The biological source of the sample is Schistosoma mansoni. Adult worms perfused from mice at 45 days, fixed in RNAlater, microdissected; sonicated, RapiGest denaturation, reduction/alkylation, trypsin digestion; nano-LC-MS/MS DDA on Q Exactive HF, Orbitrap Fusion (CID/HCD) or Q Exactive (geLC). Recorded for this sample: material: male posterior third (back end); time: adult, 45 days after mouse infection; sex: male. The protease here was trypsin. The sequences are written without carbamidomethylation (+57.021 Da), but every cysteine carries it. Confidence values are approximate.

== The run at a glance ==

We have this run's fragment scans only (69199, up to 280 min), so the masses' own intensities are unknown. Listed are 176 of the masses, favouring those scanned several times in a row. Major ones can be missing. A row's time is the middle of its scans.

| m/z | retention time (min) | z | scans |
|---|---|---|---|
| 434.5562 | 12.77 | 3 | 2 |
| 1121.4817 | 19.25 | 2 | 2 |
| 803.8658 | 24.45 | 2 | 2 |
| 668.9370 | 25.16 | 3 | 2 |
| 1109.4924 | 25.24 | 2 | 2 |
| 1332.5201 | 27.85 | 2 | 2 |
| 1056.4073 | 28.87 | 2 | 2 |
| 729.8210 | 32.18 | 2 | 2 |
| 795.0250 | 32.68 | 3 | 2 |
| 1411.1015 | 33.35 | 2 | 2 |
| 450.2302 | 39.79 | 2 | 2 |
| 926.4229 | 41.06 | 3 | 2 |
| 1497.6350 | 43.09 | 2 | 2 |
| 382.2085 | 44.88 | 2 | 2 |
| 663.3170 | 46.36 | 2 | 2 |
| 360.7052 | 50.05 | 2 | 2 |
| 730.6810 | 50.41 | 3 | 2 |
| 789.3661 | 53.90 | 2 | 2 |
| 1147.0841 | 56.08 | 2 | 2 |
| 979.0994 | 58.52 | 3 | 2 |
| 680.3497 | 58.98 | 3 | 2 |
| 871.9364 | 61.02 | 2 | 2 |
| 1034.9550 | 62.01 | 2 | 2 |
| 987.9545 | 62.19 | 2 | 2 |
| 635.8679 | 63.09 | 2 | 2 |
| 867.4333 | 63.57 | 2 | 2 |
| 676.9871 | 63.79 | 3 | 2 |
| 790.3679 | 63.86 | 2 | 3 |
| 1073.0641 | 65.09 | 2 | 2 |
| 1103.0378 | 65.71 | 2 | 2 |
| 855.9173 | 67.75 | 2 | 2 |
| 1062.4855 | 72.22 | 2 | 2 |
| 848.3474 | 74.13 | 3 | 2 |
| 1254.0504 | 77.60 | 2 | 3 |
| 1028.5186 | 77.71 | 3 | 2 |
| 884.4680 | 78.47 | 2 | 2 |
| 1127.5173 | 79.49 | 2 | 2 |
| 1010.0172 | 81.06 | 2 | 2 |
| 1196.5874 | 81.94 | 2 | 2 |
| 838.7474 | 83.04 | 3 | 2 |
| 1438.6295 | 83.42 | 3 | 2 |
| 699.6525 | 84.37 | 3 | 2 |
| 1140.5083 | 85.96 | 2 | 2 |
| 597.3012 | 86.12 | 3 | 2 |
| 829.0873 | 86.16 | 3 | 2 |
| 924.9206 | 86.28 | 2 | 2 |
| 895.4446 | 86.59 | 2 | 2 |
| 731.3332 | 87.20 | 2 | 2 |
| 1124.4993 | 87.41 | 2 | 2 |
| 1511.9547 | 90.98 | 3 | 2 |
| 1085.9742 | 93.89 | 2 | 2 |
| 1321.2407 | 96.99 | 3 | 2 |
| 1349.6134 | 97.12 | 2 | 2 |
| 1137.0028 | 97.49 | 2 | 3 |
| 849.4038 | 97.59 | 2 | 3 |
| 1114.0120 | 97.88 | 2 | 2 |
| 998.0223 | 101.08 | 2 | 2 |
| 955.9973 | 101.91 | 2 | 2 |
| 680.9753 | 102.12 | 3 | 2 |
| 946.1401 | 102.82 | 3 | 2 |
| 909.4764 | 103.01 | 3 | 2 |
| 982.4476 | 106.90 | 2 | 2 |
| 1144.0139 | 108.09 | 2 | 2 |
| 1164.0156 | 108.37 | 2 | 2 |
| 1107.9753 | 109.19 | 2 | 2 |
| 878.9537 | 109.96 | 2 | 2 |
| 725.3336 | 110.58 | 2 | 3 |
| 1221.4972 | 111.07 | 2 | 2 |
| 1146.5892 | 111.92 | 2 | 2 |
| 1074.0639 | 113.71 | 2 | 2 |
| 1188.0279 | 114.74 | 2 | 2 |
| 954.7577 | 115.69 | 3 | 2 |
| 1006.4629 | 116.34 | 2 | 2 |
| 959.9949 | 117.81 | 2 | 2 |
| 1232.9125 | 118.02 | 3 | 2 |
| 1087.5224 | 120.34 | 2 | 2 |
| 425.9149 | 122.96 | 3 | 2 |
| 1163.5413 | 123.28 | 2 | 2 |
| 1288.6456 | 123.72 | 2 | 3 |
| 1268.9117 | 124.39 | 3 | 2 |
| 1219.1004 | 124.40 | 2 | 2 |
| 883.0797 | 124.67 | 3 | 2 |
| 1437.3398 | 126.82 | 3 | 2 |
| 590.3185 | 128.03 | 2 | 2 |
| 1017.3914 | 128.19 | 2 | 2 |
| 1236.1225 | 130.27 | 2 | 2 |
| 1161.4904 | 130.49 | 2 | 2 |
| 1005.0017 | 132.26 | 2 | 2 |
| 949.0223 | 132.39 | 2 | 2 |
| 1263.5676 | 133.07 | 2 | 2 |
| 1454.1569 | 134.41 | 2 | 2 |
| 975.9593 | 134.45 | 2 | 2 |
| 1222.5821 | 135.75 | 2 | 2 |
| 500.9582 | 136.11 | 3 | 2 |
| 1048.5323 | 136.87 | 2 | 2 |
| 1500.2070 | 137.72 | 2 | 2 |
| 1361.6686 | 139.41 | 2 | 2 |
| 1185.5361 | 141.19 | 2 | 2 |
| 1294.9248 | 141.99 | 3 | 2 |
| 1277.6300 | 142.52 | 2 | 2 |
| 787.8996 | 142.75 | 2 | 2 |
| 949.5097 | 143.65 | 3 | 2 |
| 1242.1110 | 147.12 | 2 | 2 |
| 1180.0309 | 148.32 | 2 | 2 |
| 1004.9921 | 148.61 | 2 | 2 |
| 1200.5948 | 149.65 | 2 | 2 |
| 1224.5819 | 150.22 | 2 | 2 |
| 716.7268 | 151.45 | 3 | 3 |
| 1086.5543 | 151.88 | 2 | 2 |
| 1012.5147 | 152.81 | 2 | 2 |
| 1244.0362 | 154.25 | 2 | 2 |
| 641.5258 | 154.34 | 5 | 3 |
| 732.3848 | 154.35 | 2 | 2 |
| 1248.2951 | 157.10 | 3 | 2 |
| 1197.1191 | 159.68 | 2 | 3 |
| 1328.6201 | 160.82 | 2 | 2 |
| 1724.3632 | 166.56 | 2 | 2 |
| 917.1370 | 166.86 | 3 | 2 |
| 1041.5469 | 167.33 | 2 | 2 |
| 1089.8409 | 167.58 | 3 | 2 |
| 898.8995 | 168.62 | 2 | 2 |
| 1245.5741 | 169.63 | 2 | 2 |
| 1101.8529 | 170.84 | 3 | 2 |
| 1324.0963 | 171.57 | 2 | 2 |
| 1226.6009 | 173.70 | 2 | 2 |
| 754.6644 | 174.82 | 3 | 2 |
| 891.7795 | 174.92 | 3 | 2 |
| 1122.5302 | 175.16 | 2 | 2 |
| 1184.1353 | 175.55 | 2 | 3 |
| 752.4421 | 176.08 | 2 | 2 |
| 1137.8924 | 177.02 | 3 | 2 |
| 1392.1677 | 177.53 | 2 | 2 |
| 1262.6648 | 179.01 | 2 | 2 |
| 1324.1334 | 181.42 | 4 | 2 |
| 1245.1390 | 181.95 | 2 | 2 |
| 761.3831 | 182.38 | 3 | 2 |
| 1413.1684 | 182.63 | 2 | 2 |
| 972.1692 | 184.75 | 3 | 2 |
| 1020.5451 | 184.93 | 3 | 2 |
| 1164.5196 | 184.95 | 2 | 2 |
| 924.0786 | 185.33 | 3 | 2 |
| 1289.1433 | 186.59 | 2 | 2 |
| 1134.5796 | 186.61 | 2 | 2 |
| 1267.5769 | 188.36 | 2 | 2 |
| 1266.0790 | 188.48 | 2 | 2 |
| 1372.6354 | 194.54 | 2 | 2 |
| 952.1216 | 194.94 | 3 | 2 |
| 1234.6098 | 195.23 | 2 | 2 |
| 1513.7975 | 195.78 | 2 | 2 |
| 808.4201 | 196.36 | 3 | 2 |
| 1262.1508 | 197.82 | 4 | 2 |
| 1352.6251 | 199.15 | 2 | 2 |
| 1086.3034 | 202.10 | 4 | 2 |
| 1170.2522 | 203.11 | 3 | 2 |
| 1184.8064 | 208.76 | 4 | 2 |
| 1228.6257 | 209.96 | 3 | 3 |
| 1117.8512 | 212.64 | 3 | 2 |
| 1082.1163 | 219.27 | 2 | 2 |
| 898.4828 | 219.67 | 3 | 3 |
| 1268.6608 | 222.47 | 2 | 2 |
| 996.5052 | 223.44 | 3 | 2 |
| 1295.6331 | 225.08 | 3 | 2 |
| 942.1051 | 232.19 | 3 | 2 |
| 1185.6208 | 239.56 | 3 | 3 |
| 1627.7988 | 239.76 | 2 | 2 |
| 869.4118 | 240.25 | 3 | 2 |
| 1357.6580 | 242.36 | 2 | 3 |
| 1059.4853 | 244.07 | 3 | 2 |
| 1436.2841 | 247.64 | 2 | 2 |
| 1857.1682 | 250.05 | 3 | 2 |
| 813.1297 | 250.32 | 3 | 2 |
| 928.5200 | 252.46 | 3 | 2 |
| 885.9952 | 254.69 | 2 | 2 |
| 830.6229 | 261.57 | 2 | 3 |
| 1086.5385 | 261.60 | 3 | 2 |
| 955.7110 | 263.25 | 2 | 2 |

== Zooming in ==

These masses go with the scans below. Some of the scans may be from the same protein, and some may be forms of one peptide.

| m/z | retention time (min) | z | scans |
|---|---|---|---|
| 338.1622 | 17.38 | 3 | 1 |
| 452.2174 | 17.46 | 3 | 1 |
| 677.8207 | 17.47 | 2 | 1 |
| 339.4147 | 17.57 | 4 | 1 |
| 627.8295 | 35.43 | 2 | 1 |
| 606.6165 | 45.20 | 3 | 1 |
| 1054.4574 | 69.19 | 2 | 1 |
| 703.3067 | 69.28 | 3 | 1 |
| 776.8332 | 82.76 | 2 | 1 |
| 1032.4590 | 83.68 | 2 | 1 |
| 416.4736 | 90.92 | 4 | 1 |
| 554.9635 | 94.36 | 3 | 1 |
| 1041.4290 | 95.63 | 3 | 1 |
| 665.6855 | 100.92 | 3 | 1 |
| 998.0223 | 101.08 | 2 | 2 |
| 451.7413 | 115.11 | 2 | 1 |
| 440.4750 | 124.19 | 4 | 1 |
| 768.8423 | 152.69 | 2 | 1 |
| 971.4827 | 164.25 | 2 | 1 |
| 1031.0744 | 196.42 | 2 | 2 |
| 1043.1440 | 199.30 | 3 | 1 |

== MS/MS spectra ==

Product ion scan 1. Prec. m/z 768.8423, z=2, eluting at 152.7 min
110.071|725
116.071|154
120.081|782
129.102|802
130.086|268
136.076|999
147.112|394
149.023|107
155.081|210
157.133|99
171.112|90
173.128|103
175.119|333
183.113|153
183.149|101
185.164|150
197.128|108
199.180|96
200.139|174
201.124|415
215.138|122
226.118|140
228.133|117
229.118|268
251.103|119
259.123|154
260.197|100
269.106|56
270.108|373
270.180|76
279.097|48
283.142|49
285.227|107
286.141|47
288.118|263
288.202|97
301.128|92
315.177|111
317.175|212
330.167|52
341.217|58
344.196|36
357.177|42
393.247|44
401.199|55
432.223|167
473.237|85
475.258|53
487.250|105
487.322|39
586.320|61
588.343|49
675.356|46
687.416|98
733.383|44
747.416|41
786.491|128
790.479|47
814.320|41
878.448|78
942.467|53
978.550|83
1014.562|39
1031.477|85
First choice: ATDLAGDGSWMHYL (prob. 60%)
From: Protein phosphatase 1 binding protein, putative (A0A3Q0KQ98), if the peptide is right
Annotation:
  110.071 imm(H)
  136.076 imm(Y)
  155.081 b2-H2O
  270.108 b3-H2O
  288.118 b3
  330.167 int. TDL
  357.177 int. DLAG
  401.199 b4
  432.223 y3

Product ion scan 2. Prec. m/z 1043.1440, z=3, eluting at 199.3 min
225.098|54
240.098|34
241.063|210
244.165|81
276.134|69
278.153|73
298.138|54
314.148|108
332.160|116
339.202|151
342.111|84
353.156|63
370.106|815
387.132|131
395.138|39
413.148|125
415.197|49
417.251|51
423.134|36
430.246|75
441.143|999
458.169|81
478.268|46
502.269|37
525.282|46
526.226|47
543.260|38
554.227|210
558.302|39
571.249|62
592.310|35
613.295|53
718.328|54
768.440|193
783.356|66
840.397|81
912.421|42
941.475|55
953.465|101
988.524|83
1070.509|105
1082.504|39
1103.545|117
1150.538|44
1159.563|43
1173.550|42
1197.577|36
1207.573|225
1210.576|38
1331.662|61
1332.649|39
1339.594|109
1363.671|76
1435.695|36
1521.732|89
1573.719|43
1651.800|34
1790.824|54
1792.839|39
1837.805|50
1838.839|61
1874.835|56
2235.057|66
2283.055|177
First choice: unassigned

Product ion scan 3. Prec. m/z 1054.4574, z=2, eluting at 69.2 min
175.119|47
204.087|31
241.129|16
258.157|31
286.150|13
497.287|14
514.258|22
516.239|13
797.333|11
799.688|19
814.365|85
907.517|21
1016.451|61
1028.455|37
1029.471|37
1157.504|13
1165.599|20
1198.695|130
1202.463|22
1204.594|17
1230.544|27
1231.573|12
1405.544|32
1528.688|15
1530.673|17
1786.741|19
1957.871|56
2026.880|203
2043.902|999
First choice: REVEANDVDEIEEEEM(+15.99)R (prob. 90%)
From: Cofilin, actophorin, putative (G4LX89)
Annotation:
  175.119 y1
  258.157 a2
  286.150 b2
  514.258 b4
  516.239 y4-CH4SO
  797.333 b7-NH3
  814.365 b7
  1016.451 y8-CH4SO
  1028.455 b9
  1157.504 b10
  1230.544 y10-CH4SO
  1528.688 b13
  1786.741 b15

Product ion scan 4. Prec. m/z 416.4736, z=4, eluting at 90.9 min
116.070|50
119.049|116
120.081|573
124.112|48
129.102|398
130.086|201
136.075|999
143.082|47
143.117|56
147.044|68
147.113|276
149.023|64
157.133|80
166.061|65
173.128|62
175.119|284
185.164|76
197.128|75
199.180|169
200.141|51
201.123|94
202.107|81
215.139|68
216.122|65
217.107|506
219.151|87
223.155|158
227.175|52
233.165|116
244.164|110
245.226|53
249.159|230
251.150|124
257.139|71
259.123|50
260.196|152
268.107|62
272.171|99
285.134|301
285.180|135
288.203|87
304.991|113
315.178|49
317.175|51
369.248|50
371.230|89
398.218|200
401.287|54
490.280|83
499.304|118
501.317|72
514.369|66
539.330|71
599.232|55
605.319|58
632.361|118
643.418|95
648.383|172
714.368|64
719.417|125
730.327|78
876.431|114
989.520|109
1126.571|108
First choice: YIIFHIEDDKEIK (prob. 99%)
From: Cofilin, actophorin, putative (G4LX89)
Annotation:
  120.081 imm(F)
  129.102 y1-H2O
  130.086 y1-NH3
  136.075 imm(Y)
  147.113 y1
  249.159 a2
  260.196 y2
  371.230 y3-H2O
  398.218 int. IFH
  632.361 y5
  876.431 y7
  989.520 y8
  1126.571 y9

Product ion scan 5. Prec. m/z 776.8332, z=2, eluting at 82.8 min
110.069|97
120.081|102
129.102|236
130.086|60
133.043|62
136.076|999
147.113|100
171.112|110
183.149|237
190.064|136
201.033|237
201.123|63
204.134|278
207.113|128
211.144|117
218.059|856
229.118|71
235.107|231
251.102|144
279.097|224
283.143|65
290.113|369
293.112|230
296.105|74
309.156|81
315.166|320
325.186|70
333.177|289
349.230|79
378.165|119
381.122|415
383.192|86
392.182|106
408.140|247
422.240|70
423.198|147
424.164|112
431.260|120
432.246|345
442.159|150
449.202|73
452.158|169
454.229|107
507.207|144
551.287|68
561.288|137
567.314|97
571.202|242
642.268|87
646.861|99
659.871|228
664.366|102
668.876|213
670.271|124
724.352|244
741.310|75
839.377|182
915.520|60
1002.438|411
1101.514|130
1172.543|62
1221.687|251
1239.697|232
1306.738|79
First choice: GCYAVYDYEVEGK (prob. 99%)
From: Cofilin, actophorin, putative (G4LX89)
Annotation:
  129.102 y1-H2O
  130.086 y1-NH3
  133.043 imm(C(cam))
  136.076 imm(Y)
  147.113 y1
  171.112 int. AV
  190.064 a2
  201.123 int. EV-CO
  204.134 y2
  207.113 int. YA-CO
  218.059 b2
  229.118 int. EV
  235.107 int. YA
  251.102 int. YD-CO
  279.097 int. YD
  293.112 int. YE
  315.166 y3-H2O
  333.177 y3
  378.165 int. VYD
  381.122 b3
  392.182 int. YEV
  408.140 int. DYE
  424.164 a4
  432.246 y4
  442.159 int. YDY
  449.202 int. AVYD
  452.158 b4
  507.207 int. DYEV
  561.288 y5
  571.202 int. YDYE
  724.352 y6
  839.377 y7
  1002.438 y8
  1101.514 y9
  1172.543 y10

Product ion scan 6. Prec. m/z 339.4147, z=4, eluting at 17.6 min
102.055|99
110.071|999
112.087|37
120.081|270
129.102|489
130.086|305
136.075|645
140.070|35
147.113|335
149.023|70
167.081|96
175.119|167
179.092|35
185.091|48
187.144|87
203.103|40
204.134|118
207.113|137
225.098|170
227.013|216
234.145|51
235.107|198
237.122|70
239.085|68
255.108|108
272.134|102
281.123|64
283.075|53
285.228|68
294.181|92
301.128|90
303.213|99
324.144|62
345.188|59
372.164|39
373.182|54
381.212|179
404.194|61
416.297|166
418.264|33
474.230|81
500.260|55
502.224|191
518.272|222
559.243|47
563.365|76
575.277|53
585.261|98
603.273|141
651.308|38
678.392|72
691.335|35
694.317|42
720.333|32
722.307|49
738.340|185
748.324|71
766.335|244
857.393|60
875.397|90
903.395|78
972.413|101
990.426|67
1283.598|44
First choice: ADRTETYHSFK (prob. 99%)
From: Cofilin, actophorin, putative (G4LX89)
Annotation:
  102.055 imm(E)
  110.071 imm(H)
  112.087 imm(R-NH3)
  120.081 imm(F)
  129.102 y1-H2O
  130.086 y1-NH3
  136.075 imm(Y)
  147.113 y1
  294.181 y2
  372.164 int. HSF
  373.182 int. DRT
  381.212 y3
  500.260 y4-H2O
  502.224 int. DRTE
  518.272 y4
  1283.598 y10

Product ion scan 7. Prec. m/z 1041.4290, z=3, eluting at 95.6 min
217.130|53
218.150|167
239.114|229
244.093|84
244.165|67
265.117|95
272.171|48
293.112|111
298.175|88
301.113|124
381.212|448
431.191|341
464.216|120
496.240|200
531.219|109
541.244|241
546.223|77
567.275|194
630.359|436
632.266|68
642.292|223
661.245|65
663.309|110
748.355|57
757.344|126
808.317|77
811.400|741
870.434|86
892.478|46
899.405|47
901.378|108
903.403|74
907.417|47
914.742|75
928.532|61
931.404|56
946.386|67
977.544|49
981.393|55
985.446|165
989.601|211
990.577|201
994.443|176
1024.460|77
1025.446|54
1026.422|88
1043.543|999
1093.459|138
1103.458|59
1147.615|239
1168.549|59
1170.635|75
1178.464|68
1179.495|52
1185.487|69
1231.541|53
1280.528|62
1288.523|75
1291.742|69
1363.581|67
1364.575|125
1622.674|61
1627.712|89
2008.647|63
First choice: YETHTGEQFWDNNHGQNYCVTCYAK (prob. 99%)
From: Protein phosphatase 1 binding protein, putative (A0A3Q0KQ98)
Annotation:
  218.150 y2
  265.117 a2
  293.112 b2
  381.212 y3
  531.219 b4
  541.244 y4
  632.266 b5
  642.292 y5
  901.378 y7
  946.386 b8
  1093.459 b9
  1363.581 y11

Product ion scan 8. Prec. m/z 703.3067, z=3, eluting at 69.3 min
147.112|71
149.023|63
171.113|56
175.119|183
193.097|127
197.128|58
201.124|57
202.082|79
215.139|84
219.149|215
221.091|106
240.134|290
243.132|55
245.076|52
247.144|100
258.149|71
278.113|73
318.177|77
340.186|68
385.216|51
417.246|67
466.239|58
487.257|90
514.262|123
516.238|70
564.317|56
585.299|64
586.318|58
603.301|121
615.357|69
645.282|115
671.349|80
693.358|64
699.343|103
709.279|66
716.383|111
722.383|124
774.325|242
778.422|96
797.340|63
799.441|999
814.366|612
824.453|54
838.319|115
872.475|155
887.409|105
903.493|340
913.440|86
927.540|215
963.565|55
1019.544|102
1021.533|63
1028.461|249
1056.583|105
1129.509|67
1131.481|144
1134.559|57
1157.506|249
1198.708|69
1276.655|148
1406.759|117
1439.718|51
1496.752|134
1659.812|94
The same neutral mass as scan 3, in a different charge state and at about the same time. Shared peaks include scan 3's b4, b7, b9, b10 and y1.
First choice: REVEANDVDEIEEEEM(+15.99)R (prob. 99%)
From: Cofilin, actophorin, putative (G4LX89)
Annotation:
  175.119 y1
  385.216 b3
  514.262 b4
  516.238 y4-CH4SO
  585.299 b5
  645.282 y5-CH4SO
  671.349 a6
  699.343 b6
  709.279 y5
  774.325 y6-CH4SO
  797.340 b7-NH3
  814.366 b7
  838.319 y6
  887.409 y7-CH4SO
  913.440 b8
  1028.461 b9
  1129.509 a10
  1131.481 y9-CH4SO
  1157.506 b10
Probable second peptide in the scan: FVEKPIEFVGNK/2 at m/z 703.88, with y1 147.112, b2 247.144, y3 318.177, y4 417.246, y5 564.317, y6 693.358, y8 903.493

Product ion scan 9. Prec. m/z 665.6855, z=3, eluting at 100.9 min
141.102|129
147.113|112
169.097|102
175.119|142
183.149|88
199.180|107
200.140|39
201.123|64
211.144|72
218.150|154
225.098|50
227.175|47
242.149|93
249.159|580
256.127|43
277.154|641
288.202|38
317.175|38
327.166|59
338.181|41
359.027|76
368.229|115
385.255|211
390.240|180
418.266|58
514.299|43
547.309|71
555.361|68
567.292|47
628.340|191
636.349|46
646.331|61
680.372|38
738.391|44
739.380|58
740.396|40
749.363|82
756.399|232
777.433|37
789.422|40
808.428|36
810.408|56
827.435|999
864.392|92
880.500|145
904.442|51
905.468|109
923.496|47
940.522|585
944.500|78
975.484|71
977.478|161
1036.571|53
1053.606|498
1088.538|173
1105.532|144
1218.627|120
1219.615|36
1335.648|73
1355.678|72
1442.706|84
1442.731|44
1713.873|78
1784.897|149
First choice: IPASAISHLQLDSDESIAK (prob. 99%)
From: Protein phosphatase 1 binding protein, putative (A0A3Q0KQ98)
Annotation:
  147.113 y1
  183.149 a2
  200.140 y2-H2O
  201.123 y2-NH3
  211.144 b2
  218.150 y2
  418.266 y4
  547.309 y5
  749.363 y7
  777.433 b8
  864.392 y8
  977.478 y9
  1105.532 y10
  1218.627 y11
  1355.678 y12
  1442.706 y13
  1713.873 y16
  1784.897 y17
Probable second peptide in the scan: LYLIAQNEPLR/2 at m/z 665.38, with y1 175.119, b2 277.154, y2 288.202, y3 385.255, b3 390.240, y4 514.299, y5 628.340, y6 756.399, y7 827.435, y8 940.522, y9 1053.606

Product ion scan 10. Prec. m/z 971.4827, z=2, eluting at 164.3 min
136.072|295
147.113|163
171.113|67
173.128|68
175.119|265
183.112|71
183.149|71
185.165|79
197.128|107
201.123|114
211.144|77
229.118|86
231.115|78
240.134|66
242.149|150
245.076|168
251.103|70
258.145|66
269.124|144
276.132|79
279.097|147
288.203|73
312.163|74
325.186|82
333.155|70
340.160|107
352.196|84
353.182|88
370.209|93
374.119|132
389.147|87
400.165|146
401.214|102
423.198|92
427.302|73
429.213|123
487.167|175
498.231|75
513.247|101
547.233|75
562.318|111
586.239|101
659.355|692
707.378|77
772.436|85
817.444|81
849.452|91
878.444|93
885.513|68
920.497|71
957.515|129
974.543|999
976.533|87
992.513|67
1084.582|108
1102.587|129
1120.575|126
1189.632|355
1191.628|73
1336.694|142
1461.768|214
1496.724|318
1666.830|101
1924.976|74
First choice: QFGLCFSQPGLASNFIR (prob. 99%)
From: Protein phosphatase 1 binding protein, putative (A0A3Q0KQ98)
Annotation:
  175.119 y1
  242.149 int. GLA
  276.132 b2
  288.203 y2
  333.155 b3
  429.213 b4-NH3
  707.378 y6
  957.515 y9-NH3
  974.543 y9
  1084.582 y10-H2O
  1102.587 y10
  1189.632 y11
  1336.694 y12
  1496.724 y13
  1666.830 y15

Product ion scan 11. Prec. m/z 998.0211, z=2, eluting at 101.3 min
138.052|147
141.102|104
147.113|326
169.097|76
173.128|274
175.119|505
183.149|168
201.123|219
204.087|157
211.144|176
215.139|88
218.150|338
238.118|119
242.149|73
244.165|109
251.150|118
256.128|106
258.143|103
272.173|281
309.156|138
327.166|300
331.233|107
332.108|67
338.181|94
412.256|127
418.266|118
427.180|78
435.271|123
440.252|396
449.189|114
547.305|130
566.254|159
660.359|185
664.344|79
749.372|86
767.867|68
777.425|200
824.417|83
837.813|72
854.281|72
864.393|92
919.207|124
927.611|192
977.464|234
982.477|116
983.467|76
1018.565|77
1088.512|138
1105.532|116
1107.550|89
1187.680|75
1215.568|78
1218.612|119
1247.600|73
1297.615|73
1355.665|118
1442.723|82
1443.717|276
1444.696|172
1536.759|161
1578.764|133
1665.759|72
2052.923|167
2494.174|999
The same neutral mass as scan 9, at another charge and at about the same time. Recurring here: scan 9's y5, y7, y8, y9, y10, y11, y12 and y13.
First choice: IPASAISHLQLDSDESIAK (prob. 99%)
From: Protein phosphatase 1 binding protein, putative (A0A3Q0KQ98)
Annotation:
  147.113 y1
  183.149 a2
  201.123 y2-NH3
  211.144 b2
  218.150 y2
  238.118 int. PAS-H2O
  256.128 int. PAS
  327.166 int. PASA
  331.233 y3
  332.108 int. SDE
  338.181 int. ISH
  412.256 a5
  418.266 y4
  440.252 b5
  547.305 y5
  749.372 y7
  777.425 b8
  864.393 y8
  977.464 y9
  1018.565 b10
  1088.512 y10-NH3
  1105.532 y10
  1218.612 y11
  1355.665 y12
  1442.723 y13

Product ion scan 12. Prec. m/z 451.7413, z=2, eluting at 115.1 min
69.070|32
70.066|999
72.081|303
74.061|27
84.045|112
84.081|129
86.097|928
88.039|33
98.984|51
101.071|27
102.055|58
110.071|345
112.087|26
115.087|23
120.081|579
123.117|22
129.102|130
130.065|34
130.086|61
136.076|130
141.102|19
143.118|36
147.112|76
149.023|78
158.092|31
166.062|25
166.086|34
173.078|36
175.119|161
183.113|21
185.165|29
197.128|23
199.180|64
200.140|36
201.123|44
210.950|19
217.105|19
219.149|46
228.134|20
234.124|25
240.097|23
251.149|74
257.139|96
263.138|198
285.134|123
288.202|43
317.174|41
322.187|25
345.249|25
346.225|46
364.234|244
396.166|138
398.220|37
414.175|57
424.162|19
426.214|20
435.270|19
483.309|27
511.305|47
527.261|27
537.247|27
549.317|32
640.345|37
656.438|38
First choice: LIHFEPF (prob. 90%)
From: Carboxypeptidase (A0A3Q0KRT3)
Annotation:
  70.066 imm(P)
  84.045 imm(E-H2O)
  86.097 imm(L/I)
  102.055 imm(E)
  110.071 imm(H)
  120.081 imm(F)
  166.086 y1
  199.180 a2
  251.149 int. IH
  257.139 int. HF-CO
  263.138 y2
  285.134 int. HF
  346.225 b3-H2O
  364.234 b3
  396.166 int. HFE-H2O
  398.220 int. IHF
  414.175 int. HFE
  483.309 a4
  511.305 b4
  527.261 int. IHFE
  640.345 b5

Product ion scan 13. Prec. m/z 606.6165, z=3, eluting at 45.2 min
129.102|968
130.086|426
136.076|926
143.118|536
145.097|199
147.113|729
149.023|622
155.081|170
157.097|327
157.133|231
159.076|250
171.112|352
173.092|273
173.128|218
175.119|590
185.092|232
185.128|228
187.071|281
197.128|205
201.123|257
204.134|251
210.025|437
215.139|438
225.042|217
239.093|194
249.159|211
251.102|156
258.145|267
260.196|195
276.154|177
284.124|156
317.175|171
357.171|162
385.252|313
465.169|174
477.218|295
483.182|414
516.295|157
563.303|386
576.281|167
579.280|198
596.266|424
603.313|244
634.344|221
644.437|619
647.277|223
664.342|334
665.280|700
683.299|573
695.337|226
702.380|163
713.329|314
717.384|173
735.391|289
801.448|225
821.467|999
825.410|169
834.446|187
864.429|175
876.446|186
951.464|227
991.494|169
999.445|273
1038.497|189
First choice: HTEDLSPSSETASSIEK (prob. 99%)
From: Protein phosphatase 1 binding protein, putative (A0A3Q0KQ98)
Annotation:
  129.102 y1-H2O
  130.086 y1-NH3
  147.113 y1
  258.145 y2-H2O
  276.154 y2
  465.169 b4-H2O
  483.182 b4
  563.303 y5
  596.266 b5
  634.344 y6
  665.280 b6-H2O
  683.299 b6
  717.384 y7-H2O
  735.391 y7
  864.429 y8
  951.464 y9
  1038.497 y10

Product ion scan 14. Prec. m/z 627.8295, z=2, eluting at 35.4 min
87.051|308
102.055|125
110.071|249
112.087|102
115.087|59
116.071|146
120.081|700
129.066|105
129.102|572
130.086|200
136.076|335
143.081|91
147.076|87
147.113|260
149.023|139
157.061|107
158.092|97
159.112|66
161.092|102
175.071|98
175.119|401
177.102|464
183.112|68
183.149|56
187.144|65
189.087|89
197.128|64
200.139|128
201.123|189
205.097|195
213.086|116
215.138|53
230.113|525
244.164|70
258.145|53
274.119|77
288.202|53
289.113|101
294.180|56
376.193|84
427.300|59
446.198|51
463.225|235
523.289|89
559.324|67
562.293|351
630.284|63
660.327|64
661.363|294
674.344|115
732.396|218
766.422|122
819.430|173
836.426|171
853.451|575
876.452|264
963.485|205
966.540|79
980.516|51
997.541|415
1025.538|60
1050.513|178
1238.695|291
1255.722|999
First choice: SSNISSRPPVPN (prob. 99%)
From: Protein phosphatase 1 binding protein, putative (A0A3Q0KQ98)
Annotation:
  112.087 imm(R-NH3)
  147.076 a2
  157.061 b2-H2O
  175.071 b2
  213.086 y2-NH3
  230.113 y2
  289.113 b3
  523.289 y5
  766.422 y7
  836.426 y8-NH3
  853.451 y8
  966.540 y9
  997.541 a10
  1025.538 b10

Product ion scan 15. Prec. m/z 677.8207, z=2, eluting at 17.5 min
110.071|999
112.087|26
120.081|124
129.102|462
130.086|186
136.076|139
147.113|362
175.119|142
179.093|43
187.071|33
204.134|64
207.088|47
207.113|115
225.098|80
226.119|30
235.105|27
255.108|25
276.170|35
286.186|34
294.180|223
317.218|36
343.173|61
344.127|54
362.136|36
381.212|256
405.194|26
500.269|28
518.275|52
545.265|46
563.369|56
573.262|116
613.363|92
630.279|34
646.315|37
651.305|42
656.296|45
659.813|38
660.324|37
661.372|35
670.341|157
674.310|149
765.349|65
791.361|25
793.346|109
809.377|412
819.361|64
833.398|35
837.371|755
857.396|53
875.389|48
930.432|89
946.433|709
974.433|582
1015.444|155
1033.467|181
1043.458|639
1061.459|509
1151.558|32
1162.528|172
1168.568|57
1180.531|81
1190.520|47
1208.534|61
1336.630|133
Same neutral mass as scan 6, in a different charge state and at about the same time. The peaks in common include scan 6's y1, y2, y3 and y4.
First choice: ADRTETYHSFK (prob. 99%)
From: Cofilin, actophorin, putative (G4LX89)
Annotation:
  110.071 imm(H)
  112.087 imm(R-NH3)
  120.081 imm(F)
  129.102 y1-H2O
  130.086 y1-NH3
  136.076 imm(Y)
  147.113 y1
  187.071 b2
  207.088 int. HS-H2O
  207.113 int. SF-CO
  225.098 int. HS
  235.105 int. SF
  276.170 y2-H2O
  294.180 y2
  343.173 b3
  381.212 y3
  518.275 y4
  545.265 a5
  573.262 b5
  646.315 a6
  656.296 b6-H2O
  674.310 b6
  765.349 y6-NH3
  809.377 a7
  819.361 b7-H2O
  837.371 b7
  946.433 a8
  974.433 b8
  1033.467 a9
  1043.458 b9-H2O
  1061.459 b9
  1151.558 y9-NH3
  1168.568 y9
  1180.531 a10
  1190.520 b10-H2O
  1208.534 b10

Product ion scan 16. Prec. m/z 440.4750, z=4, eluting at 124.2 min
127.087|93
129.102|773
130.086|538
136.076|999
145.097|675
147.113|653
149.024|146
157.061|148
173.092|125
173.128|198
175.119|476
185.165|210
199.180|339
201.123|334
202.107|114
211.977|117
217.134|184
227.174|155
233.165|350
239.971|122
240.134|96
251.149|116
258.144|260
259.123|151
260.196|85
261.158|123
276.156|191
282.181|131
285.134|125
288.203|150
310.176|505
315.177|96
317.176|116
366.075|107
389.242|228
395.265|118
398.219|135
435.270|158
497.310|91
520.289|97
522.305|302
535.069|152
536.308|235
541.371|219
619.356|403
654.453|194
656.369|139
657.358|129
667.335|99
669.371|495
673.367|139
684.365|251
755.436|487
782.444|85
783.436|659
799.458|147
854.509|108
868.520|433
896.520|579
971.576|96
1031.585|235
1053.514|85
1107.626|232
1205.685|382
First choice: TASDNYHALLHFLEK (prob. 99%)
From: Carboxypeptidase (A0A3Q0KRT3)
Annotation:
  129.102 y1-H2O
  130.086 y1-NH3
  136.076 imm(Y)
  145.097 a2
  147.113 y1
  173.092 b2
  258.144 y2-H2O
  276.156 y2
  389.242 y3
  398.219 int. LHF
  435.270 int. HALL
  536.308 y4
  673.367 y5
  684.365 y11-NH3++
  1107.626 y9

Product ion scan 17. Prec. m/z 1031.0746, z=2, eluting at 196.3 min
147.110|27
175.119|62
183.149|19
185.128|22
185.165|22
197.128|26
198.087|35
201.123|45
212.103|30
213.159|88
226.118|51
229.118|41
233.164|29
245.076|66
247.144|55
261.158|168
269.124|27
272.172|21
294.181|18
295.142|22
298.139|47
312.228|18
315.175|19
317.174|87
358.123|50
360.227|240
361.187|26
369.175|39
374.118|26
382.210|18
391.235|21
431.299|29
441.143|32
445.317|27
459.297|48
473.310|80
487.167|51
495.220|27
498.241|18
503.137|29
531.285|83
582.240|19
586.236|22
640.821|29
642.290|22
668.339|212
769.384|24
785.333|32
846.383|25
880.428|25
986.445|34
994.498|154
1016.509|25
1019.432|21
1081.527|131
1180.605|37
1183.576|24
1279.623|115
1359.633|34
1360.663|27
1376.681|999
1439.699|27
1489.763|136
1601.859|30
First choice: LFVLVIPPPVYYEGIEGR (prob. 99%)
From: Chitinase domain-containing protein 1 (A0A3Q0KPD1)
Annotation:
  175.119 y1
  185.165 int. VL-CO
  197.128 int. PV
  213.159 int. VL
  233.164 a2
  247.144 int. FV
  261.158 b2
  294.181 int. PPV
  312.228 int. VLV
  360.227 b3
  391.235 int. PPPV
  445.317 a4
  459.297 int. FVLV
  473.310 b4
  531.285 y5
  986.445 y8
  1279.623 y11
  1376.681 y12
  1489.763 y13

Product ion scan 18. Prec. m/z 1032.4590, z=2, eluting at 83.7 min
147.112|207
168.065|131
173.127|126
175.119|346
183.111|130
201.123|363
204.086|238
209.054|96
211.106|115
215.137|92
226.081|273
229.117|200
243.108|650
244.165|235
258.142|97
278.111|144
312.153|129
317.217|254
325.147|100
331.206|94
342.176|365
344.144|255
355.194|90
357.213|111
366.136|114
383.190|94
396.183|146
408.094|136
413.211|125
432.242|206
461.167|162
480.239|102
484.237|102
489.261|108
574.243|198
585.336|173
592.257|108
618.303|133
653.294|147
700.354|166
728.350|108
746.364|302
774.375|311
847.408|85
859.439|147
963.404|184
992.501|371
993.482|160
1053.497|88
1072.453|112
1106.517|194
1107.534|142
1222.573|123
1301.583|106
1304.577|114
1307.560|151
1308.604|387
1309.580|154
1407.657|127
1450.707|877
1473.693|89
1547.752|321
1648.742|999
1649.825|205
First choice: unassigned

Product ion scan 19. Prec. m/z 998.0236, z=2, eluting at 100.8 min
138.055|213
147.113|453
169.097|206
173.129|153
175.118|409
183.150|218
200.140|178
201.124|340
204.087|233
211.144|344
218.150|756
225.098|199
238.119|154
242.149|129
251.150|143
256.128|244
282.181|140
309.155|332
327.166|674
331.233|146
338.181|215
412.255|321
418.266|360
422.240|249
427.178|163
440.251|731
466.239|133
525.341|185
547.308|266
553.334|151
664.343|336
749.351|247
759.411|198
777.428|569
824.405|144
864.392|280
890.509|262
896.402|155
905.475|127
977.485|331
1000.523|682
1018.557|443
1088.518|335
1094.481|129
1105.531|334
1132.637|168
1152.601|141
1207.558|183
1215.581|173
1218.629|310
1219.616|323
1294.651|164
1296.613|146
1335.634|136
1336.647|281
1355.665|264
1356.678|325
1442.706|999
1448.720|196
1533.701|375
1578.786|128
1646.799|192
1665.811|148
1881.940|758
Same neutral mass as scan 9, in a different charge state and at about the same time. Recurring here: that scan's y4, y5, y8, y9, y10, y11, y12 and y13.
First choice: IPASAISHLQLDSDESIAK (prob. 99%)
From: Protein phosphatase 1 binding protein, putative (A0A3Q0KQ98)
Annotation:
  147.113 y1
  169.097 int. PA
  183.150 a2
  200.140 y2-H2O
  201.124 y2-NH3
  211.144 b2
  218.150 y2
  225.098 int. SH
  238.119 int. PAS-H2O
  242.149 int. LQ
  251.150 int. HL
  256.128 int. PAS
  282.181 b3
  327.166 int. PASA
  331.233 y3
  338.181 int. ISH
  412.255 a5
  418.266 y4
  422.240 b5-H2O
  440.251 b5
  466.239 int. SHLQ
  525.341 a6
  547.308 y5
  553.334 b6
  759.411 b8-H2O
  777.428 b8
  824.405 b16-NH3++
  864.392 y8
  890.509 b9
  977.485 y9
  1018.557 b10
  1088.518 y10-NH3
  1105.531 y10
  1218.629 y11
  1355.665 y12
  1356.678 y12 M+1
  1442.706 y13
  1448.720 b14
  1646.799 b16-H2O
  1881.940 y18

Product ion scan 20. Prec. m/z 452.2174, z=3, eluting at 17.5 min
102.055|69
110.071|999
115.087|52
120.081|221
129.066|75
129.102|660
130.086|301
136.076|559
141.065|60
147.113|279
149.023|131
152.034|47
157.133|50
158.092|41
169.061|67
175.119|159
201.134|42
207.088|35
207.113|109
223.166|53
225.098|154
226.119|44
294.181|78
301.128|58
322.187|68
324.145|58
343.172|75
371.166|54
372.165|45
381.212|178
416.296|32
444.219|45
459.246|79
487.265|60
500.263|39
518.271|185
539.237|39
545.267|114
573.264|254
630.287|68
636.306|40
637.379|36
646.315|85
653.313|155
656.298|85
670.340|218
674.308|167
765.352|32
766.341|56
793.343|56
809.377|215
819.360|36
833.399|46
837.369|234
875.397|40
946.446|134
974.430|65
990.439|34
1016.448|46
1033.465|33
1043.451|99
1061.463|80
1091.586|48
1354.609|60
Same neutral mass as scan 6, in a different charge state and at about the same time. Recurring here: scan 6's y1, y2, y3 and y4.
First choice: ADRTETYHSFK (prob. 99%)
From: Cofilin, actophorin, putative (G4LX89)
Annotation:
  102.055 imm(E)
  110.071 imm(H)
  120.081 imm(F)
  129.102 y1-H2O
  130.086 y1-NH3
  136.076 imm(Y)
  147.113 y1
  169.061 b2-H2O
  207.088 int. HS-H2O
  225.098 int. HS
  294.181 y2
  301.128 int. YH
  343.172 b3
  372.165 int. HSF
  381.212 y3
  444.219 b4
  500.263 y4-H2O
  518.271 y4
  545.267 a5
  573.264 b5
  646.315 a6
  656.298 b6-H2O
  674.308 b6
  765.352 y6-NH3
  809.377 a7
  819.360 b7-H2O
  837.369 b7
  974.430 b8
  1033.465 a9
  1043.451 b9-H2O
  1061.463 b9

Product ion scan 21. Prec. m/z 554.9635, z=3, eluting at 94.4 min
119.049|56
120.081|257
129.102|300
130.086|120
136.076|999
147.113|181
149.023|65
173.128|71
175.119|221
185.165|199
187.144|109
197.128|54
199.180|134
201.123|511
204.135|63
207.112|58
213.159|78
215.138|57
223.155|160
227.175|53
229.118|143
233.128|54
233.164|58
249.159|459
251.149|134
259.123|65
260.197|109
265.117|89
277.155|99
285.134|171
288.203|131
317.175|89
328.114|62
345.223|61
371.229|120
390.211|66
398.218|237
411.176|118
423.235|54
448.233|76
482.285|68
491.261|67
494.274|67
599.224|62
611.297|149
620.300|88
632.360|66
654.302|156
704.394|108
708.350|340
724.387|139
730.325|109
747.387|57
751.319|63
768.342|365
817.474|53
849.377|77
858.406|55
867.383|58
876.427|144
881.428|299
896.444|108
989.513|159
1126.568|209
The same neutral mass as scan 4, at another charge, but 3 min later. Shared peaks include scan 4's y1, y2, y5, y7, y8 and y9.
First choice: YIIFHIEDDKEIK (prob. 99%)
From: Cofilin, actophorin, putative (G4LX89)
Annotation:
  120.081 imm(F)
  129.102 y1-H2O
  130.086 y1-NH3
  136.076 imm(Y)
  147.113 y1
  249.159 a2
  260.197 y2
  277.155 b2
  371.229 y3-H2O
  398.218 int. IFH
  632.360 y5
  747.387 y6
  876.427 y7
  989.513 y8
  1126.568 y9

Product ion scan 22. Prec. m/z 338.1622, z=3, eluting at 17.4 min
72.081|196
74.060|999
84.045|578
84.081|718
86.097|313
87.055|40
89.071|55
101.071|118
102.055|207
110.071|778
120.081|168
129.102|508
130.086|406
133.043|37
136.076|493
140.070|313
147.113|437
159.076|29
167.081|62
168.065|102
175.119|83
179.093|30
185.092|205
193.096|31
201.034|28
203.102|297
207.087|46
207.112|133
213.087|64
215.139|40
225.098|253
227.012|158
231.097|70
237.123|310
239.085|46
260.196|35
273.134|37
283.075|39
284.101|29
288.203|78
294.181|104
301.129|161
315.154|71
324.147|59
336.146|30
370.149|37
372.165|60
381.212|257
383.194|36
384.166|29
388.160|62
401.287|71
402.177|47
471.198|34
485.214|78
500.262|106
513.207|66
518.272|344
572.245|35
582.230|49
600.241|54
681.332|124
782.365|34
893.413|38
Relative to scan 15, the neutral mass is about 342.16 Da lighter. Recurring here: scan 15's y1, y2, y3 and y4. Shifted by that mass: that scan's b5 to 231.097 (b2 here).
First choice: TETYHSFK (prob. 99%)
From: Cofilin, actophorin, putative (G4LX89)
Annotation:
  74.060 y1++
  84.045 imm(E-H2O)
  84.081 imm(K-NH3)
  102.055 imm(E)
  110.071 imm(H)
  120.081 imm(F)
  129.102 y1-H2O
  130.086 y1-NH3
  136.076 imm(Y)
  147.113 y1
  203.102 a2
  207.087 int. HS-H2O
  213.087 b2-H2O
  225.098 int. HS
  231.097 b2
  273.134 int. YH-CO
  294.181 y2
  301.129 int. YH
  370.149 int. YHS-H2O
  372.165 int. HSF
  381.212 y3
  384.166 int. TYH-H2O
  388.160 int. YHS
  402.177 int. TYH
  500.262 y4-H2O
  518.272 y4
  681.332 y5
  893.413 y7-H2O

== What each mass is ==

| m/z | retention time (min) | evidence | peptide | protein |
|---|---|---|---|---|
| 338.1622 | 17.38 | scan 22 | TETYHSFK | Cofilin, actophorin, putative (G4LX89) |
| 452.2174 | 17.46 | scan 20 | ADRTETYHSFK | Cofilin, actophorin, putative (G4LX89) |
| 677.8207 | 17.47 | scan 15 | ADRTETYHSFK | Cofilin, actophorin, putative (G4LX89) |
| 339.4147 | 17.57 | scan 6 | ADRTETYHSFK | Cofilin, actophorin, putative (G4LX89) |
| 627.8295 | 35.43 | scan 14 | SSNISSRPPVPN | Protein phosphatase 1 binding protein, putative (A0A3Q0KQ98) |
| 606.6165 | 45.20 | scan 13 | HTEDLSPSSETASSIEK | Protein phosphatase 1 binding protein, putative (A0A3Q0KQ98) |
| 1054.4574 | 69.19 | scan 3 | REVEANDVDEIEEEEM(+15.99)R | Cofilin, actophorin, putative (G4LX89) |
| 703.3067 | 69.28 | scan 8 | REVEANDVDEIEEEEM(+15.99)R | Cofilin, actophorin, putative (G4LX89) |
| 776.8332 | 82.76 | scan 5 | GCYAVYDYEVEGK | Cofilin, actophorin, putative (G4LX89) |
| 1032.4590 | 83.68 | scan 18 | unassigned | - |
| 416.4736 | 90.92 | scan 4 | YIIFHIEDDKEIK | Cofilin, actophorin, putative (G4LX89) |
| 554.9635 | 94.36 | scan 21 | YIIFHIEDDKEIK | Cofilin, actophorin, putative (G4LX89) |
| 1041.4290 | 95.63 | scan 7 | YETHTGEQFWDNNHGQNYCVTCYAK | Protein phosphatase 1 binding protein, putative (A0A3Q0KQ98) |
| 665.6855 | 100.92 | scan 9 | IPASAISHLQLDSDESIAK | Protein phosphatase 1 binding protein, putative (A0A3Q0KQ98) |
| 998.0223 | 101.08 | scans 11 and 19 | IPASAISHLQLDSDESIAK | Protein phosphatase 1 binding protein, putative (A0A3Q0KQ98) |
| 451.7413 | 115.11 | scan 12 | LIHFEPF | Carboxypeptidase (A0A3Q0KRT3) |
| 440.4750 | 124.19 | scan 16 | TASDNYHALLHFLEK | Carboxypeptidase (A0A3Q0KRT3) |
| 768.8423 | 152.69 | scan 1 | ATDLAGDGSWMHYL (uncertain) | Protein phosphatase 1 binding protein, putative (A0A3Q0KQ98), if the peptide is right |
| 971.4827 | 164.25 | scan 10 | QFGLCFSQPGLASNFIR | Protein phosphatase 1 binding protein, putative (A0A3Q0KQ98) |
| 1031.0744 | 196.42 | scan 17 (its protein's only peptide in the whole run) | LFVLVIPPPVYYEGIEGR | Chitinase domain-containing protein 1 (A0A3Q0KPD1) (rests on one peptide) |
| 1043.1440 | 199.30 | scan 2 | unassigned | - |

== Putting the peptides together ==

- Scans 3, 4, 5, 6, 8, 15, 20, 21 and 22: 5 peptides of Cofilin, actophorin, putative (G4LX89). These scans cover residues 26-38, 43-53, 65-77 and 115-131 of its 135 residues.
- Scans 7, 9, 10, 11, 13, 14 and 19: 5 peptides of Protein phosphatase 1 binding protein, putative (A0A3Q0KQ98). These scans cover residues 393-409, 413-424, 524-542, 547-563 and 652-676 of its 690 residues. Scan 1 may belong here too.
- Scans 12 and 16: 2 peptides of Carboxypeptidase (A0A3Q0KRT3). These scans cover residues 145-159 and 494-500 of its 500 residues.